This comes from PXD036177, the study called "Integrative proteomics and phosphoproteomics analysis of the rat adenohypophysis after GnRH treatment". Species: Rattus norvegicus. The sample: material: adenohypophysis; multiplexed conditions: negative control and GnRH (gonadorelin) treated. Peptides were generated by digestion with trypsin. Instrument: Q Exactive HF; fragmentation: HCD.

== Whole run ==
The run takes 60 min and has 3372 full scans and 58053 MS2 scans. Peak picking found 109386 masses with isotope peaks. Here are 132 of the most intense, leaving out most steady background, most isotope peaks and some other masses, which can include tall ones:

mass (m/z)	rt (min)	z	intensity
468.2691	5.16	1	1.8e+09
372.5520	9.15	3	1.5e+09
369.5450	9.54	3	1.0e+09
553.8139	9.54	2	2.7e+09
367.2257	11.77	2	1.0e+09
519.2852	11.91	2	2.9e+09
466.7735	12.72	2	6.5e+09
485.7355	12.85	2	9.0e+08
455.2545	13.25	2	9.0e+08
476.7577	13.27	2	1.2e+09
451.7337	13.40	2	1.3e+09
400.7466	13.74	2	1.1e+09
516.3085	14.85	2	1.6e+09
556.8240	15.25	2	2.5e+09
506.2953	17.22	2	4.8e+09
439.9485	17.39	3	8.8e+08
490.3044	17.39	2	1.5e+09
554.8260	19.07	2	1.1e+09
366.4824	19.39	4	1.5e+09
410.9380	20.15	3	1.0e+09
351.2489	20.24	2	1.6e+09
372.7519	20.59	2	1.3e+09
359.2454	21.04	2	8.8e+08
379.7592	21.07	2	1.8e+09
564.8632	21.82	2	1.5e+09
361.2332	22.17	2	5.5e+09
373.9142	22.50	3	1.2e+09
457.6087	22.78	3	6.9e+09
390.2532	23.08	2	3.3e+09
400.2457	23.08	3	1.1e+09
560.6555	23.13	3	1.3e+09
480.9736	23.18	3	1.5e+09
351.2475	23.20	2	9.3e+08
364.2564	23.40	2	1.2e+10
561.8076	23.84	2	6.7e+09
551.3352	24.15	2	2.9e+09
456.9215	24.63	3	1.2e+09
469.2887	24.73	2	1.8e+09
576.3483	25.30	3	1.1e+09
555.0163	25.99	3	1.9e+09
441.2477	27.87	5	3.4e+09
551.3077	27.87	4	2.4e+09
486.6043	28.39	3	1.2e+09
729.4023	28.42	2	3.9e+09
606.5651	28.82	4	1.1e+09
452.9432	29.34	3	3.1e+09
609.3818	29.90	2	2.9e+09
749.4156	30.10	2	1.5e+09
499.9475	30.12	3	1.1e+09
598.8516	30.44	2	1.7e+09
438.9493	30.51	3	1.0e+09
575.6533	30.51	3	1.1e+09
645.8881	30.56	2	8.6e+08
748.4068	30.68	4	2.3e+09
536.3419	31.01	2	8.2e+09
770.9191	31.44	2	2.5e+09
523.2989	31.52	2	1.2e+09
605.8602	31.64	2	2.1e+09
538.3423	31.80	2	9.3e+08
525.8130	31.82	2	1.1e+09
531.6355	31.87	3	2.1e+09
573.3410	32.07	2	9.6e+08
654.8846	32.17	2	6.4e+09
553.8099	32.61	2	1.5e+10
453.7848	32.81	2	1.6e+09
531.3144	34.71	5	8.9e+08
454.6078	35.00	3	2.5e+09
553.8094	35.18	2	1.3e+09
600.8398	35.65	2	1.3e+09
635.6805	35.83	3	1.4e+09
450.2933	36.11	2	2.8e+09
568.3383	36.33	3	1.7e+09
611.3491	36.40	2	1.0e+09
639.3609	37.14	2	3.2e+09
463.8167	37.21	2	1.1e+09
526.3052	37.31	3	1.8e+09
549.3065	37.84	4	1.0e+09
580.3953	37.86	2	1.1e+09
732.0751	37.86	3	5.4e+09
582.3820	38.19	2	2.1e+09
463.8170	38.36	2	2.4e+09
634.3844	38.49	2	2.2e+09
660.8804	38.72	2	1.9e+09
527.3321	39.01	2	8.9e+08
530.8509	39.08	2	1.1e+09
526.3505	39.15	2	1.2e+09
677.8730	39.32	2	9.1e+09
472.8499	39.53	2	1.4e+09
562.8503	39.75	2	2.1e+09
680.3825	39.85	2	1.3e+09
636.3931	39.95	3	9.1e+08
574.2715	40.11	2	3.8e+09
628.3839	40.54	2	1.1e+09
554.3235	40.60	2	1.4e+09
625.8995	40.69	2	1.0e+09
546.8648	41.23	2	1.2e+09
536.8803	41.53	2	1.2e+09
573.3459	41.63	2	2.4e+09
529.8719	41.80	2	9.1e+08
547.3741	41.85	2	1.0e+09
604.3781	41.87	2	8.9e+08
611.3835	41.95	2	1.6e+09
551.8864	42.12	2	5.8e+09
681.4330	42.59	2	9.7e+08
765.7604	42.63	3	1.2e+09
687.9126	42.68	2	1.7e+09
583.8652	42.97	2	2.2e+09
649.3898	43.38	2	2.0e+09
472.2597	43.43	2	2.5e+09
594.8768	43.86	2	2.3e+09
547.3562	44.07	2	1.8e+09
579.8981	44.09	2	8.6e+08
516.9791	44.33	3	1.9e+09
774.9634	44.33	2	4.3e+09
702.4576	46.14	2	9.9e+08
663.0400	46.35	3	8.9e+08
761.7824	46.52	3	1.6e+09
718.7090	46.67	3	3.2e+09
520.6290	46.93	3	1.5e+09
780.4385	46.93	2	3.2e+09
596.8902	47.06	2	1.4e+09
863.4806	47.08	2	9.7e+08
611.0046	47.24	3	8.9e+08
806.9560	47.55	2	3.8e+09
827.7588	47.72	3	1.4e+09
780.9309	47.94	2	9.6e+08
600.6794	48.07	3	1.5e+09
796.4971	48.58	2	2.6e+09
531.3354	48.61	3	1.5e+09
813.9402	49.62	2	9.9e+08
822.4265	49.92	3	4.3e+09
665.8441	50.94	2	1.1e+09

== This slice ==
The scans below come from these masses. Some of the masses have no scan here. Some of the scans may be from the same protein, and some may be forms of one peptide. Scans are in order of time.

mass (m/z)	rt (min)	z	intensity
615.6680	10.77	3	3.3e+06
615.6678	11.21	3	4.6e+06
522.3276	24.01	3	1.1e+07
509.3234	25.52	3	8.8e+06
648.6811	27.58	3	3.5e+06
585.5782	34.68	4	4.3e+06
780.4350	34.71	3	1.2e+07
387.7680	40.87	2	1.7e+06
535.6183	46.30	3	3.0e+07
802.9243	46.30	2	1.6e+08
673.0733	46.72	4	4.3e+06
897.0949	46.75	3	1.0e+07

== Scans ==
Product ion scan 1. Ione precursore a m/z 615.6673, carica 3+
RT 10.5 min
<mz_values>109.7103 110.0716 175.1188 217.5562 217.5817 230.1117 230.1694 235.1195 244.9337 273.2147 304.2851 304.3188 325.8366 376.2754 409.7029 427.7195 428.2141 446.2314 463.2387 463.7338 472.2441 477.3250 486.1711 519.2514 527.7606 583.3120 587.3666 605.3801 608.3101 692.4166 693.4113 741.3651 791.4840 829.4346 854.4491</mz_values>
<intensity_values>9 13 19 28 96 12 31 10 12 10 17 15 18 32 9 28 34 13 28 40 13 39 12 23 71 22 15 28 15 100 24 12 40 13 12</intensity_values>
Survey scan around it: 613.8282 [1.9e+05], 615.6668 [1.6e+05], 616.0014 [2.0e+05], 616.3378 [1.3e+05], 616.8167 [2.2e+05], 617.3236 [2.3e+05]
Sequences that fit:
#1 (+229.16)-SQ(+0.98)HTGNAQVSQTK(+229.16)	85%
#2 (+229.16)-SQHTGNAQ(+0.98)VSQTK(+229.16)	5%
Source protein: ATP-dependent RNA helicase DDX1 (Ddx1, Q641Y8)
Peak labels under the best match: {"Imm-H": 110.0716, "whole tag": 230.1694, "y1": 376.2754, "b6^2": 428.2141, "b7^2": 463.7338, "y2": 477.3250, "b8-17^2": 519.2514, "b8^2": 527.7606, "b3": 583.3120, "y3-18": 587.3666, "y3": 605.3801, "y4": 692.4166, "b5": 741.3651, "y5": 791.4840}

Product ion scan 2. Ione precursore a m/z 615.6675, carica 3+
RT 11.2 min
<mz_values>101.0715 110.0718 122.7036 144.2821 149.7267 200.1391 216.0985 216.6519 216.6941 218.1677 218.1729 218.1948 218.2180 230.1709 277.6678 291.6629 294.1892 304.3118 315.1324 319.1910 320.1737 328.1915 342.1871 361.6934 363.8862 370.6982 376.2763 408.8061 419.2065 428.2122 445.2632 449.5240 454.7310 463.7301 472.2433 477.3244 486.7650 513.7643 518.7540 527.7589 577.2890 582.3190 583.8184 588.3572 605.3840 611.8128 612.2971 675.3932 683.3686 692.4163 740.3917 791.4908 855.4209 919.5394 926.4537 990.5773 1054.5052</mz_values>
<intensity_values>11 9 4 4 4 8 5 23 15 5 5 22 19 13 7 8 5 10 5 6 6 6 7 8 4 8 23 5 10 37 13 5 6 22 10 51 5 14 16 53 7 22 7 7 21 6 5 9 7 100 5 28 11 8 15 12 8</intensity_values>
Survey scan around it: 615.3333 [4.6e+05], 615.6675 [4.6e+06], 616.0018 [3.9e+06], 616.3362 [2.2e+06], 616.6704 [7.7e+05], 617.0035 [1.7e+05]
The same precursor as scan 1. A modification may sit on another residue here, which would move the fragments between the two sites. Recurring here: that scan's b6^2, b7^2, b8^2, y1, y2, y3, y4 and y5.
Sequences that fit:
#1 (+229.16)-SQHTGN(+0.98)AQVSQTK(+229.16)	99%
Source protein: ATP-dependent RNA helicase DDX1 (Ddx1, Q641Y8)
Peak labels: {"Imm-Q": 101.0715, "Imm-H": 110.0718, "internal SQ": 216.0985, "whole tag": 230.1709, "b3^2": 291.6629, "y3-18^2": 294.1892, "internal N(+0.98)AQ": 315.1324, "b4^2": 342.1871, "b5-18^2": 361.6934, "b5^2": 370.6982, "y1": 376.2763, "b6-18^2": 419.2065, "b6^2": 428.2122, "b2": 445.2632, "b7-18^2": 454.7310, "b7^2": 463.7301, "y2": 477.3244, "b8-18^2": 518.7540, "b8^2": 527.7589, "b9^2": 577.2890, "b3": 582.3190, "y3-17": 588.3572, "y3": 605.3840, "b10-18^2": 611.8128, "b10-17^2": 612.2971, "y4-17": 675.3932, "b4": 683.3686, "y4": 692.4163, "b5": 740.3917, "y5": 791.4908, "b6": 855.4209, "y6": 919.5394, "b7": 926.4537, "y7": 990.5773, "b8": 1054.5052}

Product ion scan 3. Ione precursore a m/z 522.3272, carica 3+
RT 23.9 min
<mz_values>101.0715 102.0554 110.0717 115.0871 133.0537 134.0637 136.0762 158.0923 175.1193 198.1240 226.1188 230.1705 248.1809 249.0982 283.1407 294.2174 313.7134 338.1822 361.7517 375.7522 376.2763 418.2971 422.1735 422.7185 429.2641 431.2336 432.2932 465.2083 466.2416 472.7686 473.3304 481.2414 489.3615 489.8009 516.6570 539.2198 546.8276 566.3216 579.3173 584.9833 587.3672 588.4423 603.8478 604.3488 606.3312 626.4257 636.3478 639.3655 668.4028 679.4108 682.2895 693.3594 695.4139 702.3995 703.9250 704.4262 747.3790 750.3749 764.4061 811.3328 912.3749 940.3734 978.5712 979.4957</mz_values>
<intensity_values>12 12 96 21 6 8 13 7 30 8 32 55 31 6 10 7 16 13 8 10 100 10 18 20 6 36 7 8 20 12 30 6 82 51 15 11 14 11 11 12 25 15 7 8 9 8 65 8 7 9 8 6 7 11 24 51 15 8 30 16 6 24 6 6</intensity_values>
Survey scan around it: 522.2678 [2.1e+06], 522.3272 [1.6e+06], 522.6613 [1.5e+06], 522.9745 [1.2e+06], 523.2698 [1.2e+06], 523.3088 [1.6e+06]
Sequences that fit:
#1 (+229.16)-K(+229.16)YIDNPK(+229.16)	99%
Source protein: ATP-dependent RNA helicase DDX1 (Ddx1, Q641Y8)
Peak labels: {"Imm-Y": 136.0762, "whole tag": 230.1705, "b1^2": 294.2174, "b2^2": 375.7522, "y1": 376.2763, "b3^2": 432.2932, "y2": 473.3304, "b4^2": 489.8009, "p-17^3": 516.6570, "b5^2": 546.8276, "y3": 587.3672, "y4": 702.3995}

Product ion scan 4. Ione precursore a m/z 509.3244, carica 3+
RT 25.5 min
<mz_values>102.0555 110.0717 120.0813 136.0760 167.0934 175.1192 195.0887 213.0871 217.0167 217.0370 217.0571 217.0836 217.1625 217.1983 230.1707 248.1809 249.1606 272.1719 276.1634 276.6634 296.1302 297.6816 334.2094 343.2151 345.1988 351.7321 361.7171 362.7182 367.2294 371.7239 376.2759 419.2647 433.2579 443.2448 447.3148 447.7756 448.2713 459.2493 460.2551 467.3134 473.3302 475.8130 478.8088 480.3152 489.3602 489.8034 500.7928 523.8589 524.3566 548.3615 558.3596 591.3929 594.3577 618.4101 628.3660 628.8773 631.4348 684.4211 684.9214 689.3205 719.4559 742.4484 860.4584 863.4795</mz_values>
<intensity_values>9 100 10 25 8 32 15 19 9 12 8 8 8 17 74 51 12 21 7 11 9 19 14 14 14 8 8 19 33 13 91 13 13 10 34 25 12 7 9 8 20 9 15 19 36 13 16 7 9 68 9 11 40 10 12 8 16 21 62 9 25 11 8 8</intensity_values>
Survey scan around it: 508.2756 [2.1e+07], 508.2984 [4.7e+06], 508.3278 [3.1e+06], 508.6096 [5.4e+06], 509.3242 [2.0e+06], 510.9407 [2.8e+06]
Sequences that fit:
#1 (+229.16)-DK(+229.16)YITAK(+229.16)	98%
Source protein: Transcription elongation regulator 1 (Tcerg1, A0ABK0LU61)
Peak labels: {"Imm-Y": 136.0760, "whole tag": 230.1707, "b2-17^2": 343.2151, "b1": 345.1988, "b2^2": 351.7321, "y1": 376.2759, "b3^2": 433.2579, "y2": 447.3148, "b4^2": 489.8034, "y3": 548.3615, "y6^2": 591.3929}

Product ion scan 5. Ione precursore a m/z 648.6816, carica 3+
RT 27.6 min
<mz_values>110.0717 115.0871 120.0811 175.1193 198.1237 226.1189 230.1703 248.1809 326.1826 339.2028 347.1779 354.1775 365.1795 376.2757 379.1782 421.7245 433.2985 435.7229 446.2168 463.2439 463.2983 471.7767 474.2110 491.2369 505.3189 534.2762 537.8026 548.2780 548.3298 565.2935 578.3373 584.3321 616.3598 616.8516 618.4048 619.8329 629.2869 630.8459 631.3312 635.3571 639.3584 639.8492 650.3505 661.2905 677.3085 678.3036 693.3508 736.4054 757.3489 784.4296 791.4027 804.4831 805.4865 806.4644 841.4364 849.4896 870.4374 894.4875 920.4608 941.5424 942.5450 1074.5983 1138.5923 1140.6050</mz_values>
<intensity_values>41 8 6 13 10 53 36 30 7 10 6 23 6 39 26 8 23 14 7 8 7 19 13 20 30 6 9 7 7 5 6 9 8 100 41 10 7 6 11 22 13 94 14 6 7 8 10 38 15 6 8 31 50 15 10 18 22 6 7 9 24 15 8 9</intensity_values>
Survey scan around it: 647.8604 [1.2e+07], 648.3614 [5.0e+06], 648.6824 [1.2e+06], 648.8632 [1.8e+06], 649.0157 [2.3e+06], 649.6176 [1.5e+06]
Sequences that fit:
#1 (+229.16)-M(+15.99)HN(+0.98)QIPQITSDGK(+229.16)	95%
Source protein: ATP-dependent RNA helicase DDX1 (Ddx1, Q641Y8)
Peak labels: {"Imm-H": 110.0717, "whole tag": 230.1703, "internal QIP": 339.2028, "y1": 376.2757, "b4^2": 379.1782, "y2": 433.2985, "b5^2": 435.7229, "y8^2": 537.8026, "b7^2": 548.2780, "y3": 548.3298, "b3-64": 565.2935, "b3": 629.2869, "y4": 635.3571, "b4-64": 693.3508, "y5": 736.4054, "b4": 757.3489, "y12^2": 784.4296, "y6": 849.4896, "b5": 870.4374, "y8": 1074.5983}

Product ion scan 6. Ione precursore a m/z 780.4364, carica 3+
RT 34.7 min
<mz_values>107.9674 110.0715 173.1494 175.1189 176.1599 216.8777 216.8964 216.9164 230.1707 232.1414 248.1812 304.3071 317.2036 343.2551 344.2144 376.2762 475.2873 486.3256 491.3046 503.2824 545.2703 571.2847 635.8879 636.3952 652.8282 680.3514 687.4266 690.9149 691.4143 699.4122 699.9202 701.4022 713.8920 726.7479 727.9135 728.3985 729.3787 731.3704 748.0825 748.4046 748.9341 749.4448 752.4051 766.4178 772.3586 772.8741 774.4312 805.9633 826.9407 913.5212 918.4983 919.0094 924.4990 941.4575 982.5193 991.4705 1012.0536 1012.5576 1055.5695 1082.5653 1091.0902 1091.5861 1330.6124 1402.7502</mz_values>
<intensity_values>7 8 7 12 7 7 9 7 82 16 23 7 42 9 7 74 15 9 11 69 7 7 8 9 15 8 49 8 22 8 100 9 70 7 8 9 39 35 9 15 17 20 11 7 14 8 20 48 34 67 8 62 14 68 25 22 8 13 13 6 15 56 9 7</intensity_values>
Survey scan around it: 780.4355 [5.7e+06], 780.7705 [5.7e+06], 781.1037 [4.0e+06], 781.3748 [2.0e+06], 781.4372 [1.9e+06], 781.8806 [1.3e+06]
Sequences that fit:
#1 (+229.16)-SWPEPDQK(+229.16)PEPVDK(+229.16)	99%
Source protein: Ubiquitin-like 7 (Ubl7, A0A8I5ZWS3)
Peak labels: {"whole tag": 230.1707, "b1": 317.2036, "y4^2": 344.2144, "y1": 376.2762, "a2": 475.2873, "internal QK(+229.16)": 486.3256, "y2": 491.3046, "b2": 503.2824, "y7^2": 635.8879, "y7^2 iso1": 636.3952, "y4": 687.4266, "y8-18^2": 690.9149, "y8-17^2": 691.4143, "y8^2": 699.9202, "b8^2": 713.8920, "b4": 729.3787, "p-18^3": 774.4312, "y10^2": 805.9633, "b10^2": 826.9407, "y6": 913.5212, "y12^2": 919.0094, "internal PEPDQK(+229.16)": 924.4990, "b6": 941.4575, "b13^2": 982.5193, "y13^2": 1012.0536, "y13^2 iso1": 1012.5576}

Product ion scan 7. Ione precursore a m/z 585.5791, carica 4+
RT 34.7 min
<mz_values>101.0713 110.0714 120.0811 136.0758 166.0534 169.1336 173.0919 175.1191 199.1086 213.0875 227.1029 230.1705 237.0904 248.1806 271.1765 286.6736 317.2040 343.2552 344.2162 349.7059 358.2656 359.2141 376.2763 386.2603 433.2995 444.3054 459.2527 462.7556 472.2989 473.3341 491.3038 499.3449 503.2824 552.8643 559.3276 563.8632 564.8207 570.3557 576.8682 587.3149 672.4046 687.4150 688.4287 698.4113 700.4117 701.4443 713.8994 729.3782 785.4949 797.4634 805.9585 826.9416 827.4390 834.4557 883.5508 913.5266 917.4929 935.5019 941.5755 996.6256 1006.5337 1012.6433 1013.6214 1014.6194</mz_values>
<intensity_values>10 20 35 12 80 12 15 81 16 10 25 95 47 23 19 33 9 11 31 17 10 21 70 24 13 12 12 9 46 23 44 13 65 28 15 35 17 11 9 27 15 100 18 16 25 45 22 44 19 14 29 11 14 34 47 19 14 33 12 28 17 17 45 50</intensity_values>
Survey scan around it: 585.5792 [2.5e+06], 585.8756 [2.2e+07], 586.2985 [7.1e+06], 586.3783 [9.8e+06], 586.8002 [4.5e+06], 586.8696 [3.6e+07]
Same neutral mass as scan 6, in a different charge state and at about the same time. Recurring here: that scan's b8^2, b10^2, y1, y2, y4, y4^2, y6 and y10^2.
Sequences that fit:
#1 (+229.16)-SWPEPDQK(+229.16)PEPVDK(+229.16)	99%
Source protein: Ubiquitin-like 7 (Ubl7, A0A8I5ZWS3)
Peak labels: {"Imm-Q": 101.0713, "whole tag": 230.1705, "b1": 317.2040, "y4^2": 344.2162, "y1-18": 358.2656, "y1": 376.2763, "y2": 491.3038, "b2": 503.2824, "y4": 687.4150, "b8^2": 713.8994, "b4": 729.3782, "y10-17^2": 797.4634, "y10^2": 805.9585, "b10^2": 826.9416, "b10^2 iso1": 827.4390, "y6": 913.5266}

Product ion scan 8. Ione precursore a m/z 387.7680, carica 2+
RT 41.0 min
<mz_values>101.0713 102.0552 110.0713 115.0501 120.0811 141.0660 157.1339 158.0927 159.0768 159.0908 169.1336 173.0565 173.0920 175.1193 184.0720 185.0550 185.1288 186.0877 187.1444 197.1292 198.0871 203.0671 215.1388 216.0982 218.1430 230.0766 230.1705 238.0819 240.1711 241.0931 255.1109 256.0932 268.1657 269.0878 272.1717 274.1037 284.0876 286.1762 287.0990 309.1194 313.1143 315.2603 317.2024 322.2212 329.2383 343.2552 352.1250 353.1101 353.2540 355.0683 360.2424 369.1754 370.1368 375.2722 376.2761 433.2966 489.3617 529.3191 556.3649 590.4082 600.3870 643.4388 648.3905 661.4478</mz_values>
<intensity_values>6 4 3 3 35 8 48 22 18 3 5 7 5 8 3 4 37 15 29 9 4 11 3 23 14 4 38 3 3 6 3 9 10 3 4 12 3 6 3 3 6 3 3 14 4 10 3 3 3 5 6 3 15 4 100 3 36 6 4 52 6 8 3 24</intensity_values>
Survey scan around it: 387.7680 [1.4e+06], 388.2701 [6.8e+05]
Sequences that fit: no reliable match

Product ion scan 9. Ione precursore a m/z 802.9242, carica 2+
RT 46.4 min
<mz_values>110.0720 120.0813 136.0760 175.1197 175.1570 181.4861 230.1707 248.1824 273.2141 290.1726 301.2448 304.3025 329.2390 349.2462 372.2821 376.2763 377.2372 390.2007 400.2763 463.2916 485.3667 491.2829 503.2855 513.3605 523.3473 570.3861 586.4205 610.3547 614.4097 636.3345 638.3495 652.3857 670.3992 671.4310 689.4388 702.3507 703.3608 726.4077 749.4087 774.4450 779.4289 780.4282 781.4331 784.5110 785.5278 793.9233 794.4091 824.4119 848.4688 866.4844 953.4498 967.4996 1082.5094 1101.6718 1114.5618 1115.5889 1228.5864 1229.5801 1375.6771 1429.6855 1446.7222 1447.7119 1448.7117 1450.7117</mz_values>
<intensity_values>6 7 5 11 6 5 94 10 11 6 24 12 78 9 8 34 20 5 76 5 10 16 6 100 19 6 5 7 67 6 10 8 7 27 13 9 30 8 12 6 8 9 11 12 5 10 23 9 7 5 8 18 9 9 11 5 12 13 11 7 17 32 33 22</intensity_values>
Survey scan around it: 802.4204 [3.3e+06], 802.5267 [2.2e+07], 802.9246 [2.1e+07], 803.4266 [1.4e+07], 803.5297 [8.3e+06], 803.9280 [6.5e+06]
Sequences that fit:
#1 (+229.16)-FNFGEEEFK(+229.16)	99%
Source protein: ATP-dependent RNA helicase DDX1 (Ddx1, Q641Y8)
Peak labels: {"Imm-F": 120.0813, "whole tag": 230.1707, "a1": 349.2462, "y1": 376.2763, "b1": 377.2372, "a2": 463.2916, "b2": 491.2829, "y2": 523.3473, "a3": 610.3547, "b3": 638.3495, "y3": 652.3857, "y4": 781.4331, "p-18^2": 793.9233, "p-17^2": 794.4091, "b5": 824.4119, "b6": 953.4498, "y6": 967.4996, "b7": 1082.5094, "y7": 1114.5618, "y8": 1228.5864, "b8": 1229.5801}

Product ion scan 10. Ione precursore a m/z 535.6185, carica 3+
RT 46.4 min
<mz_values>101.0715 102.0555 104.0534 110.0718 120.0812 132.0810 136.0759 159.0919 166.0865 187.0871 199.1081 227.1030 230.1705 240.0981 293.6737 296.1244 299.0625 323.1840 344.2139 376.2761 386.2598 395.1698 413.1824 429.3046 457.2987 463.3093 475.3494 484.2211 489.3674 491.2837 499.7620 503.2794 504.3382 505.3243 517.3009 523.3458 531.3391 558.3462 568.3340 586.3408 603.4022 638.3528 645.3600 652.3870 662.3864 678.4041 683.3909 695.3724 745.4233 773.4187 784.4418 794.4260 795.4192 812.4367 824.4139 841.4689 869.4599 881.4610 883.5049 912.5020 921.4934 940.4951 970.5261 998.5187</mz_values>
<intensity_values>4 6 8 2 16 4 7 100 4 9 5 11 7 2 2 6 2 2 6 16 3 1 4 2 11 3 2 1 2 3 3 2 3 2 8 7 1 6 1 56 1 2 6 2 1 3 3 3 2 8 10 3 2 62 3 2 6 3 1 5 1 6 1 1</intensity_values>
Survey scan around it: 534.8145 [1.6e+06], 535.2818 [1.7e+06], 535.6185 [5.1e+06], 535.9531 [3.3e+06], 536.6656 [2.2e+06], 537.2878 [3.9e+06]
The same neutral mass as scan 9, at another charge and at about the same time. Shared peaks include that scan's b2, b3, b5, y1, y2 and y3.
Sequences that fit:
#1 (+229.16)-FNFGEEEFK(+229.16)	90%
Source protein: ATP-dependent RNA helicase DDX1 (Ddx1, Q641Y8)
Peak labels: {"Imm-E": 102.0555, "Imm-F": 120.0812, "whole tag": 230.1705, "y1": 376.2761, "b2": 491.2837, "y2": 523.3458, "b3": 638.3528, "y3": 652.3870, "b4": 695.3724, "b5": 824.4139}

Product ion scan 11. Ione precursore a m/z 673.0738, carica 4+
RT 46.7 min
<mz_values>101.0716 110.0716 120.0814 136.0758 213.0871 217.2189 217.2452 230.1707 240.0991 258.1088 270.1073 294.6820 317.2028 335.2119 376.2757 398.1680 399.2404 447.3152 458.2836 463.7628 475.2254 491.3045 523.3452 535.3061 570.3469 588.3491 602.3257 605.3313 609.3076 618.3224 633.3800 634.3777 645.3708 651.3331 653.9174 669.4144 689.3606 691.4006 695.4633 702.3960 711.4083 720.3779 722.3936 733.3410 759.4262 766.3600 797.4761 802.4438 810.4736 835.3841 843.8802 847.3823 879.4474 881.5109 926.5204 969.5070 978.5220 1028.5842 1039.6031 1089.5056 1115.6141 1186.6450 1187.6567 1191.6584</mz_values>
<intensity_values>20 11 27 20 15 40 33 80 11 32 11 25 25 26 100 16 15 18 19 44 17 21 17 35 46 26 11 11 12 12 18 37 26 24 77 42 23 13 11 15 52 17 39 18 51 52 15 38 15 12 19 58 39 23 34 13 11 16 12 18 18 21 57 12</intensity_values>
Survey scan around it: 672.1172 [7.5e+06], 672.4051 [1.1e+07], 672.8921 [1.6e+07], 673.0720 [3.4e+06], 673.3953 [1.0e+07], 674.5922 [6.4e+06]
Sequences that fit:
#1 (+229.16)-IDC(+57.02)DNLEQYFM(+15.99)QQGGGPDK(+229.16)	99%
Source protein: ATP-dependent RNA helicase DDX1 (Ddx1, Q641Y8)
Peak labels: {"Imm-Q": 101.0716, "Imm-F": 120.0814, "Imm-Y": 136.0758, "whole tag": 230.1707, "internal GPD": 270.1073, "y3^2": 294.6820, "y1": 376.2757, "b2": 458.2836, "y2": 491.3045, "y3-18": 570.3469, "y3": 588.3491, "b3": 618.3224, "y4": 645.3708, "y5": 702.3960, "b4": 733.3410, "y6": 759.4262, "b5": 847.3823, "b7": 1089.5056}
Probably co-isolated: (+229.16)-SFAVGMFK(+229.16)/2 at m/z 672.89, with y2 523.3452, b3 535.3061, b4 634.3777, b5 691.4006, y4 711.4083, y5 810.4736, y6 881.5109, b7 969.5070, y7 1028.5842

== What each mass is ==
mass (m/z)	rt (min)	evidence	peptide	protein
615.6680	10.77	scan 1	(+229.16)-SQ(+0.98)HTGNAQVSQTK(+229.16) (site uncertain)	Ddx1
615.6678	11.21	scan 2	(+229.16)-SQHTGN(+0.98)AQVSQTK(+229.16)	Ddx1
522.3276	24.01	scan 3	(+229.16)-K(+229.16)YIDNPK(+229.16)	Ddx1
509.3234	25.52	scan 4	(+229.16)-DK(+229.16)YITAK(+229.16)	Tcerg1
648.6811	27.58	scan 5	(+229.16)-M(+15.99)HN(+0.98)QIPQITSDGK(+229.16)	Ddx1
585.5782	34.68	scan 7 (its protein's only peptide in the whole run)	(+229.16)-SWPEPDQK(+229.16)PEPVDK(+229.16)	Ubl7 (rests on one peptide)
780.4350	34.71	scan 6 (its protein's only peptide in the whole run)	(+229.16)-SWPEPDQK(+229.16)PEPVDK(+229.16)	Ubl7 (rests on one peptide)
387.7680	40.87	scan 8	unassigned	-
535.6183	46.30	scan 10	(+229.16)-FNFGEEEFK(+229.16)	Ddx1
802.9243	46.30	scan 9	(+229.16)-FNFGEEEFK(+229.16)	Ddx1
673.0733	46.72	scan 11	(+229.16)-IDC(+57.02)DNLEQYFM(+15.99)QQGGGPDK(+229.16)	Ddx1
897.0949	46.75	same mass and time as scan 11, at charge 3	(+229.16)-IDC(+57.02)DNLEQYFM(+15.99)QQGGGPDK(+229.16)	Ddx1

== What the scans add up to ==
- Scans 1, 2, 3, 5, 9, 10 and 11: 5 peptides of ATP-dependent RNA helicase DDX1 (Ddx1, Q641Y8). These scans cover residues 240-248, 269-281, 311-317, 387-399 and 517-535 of its 740 residues.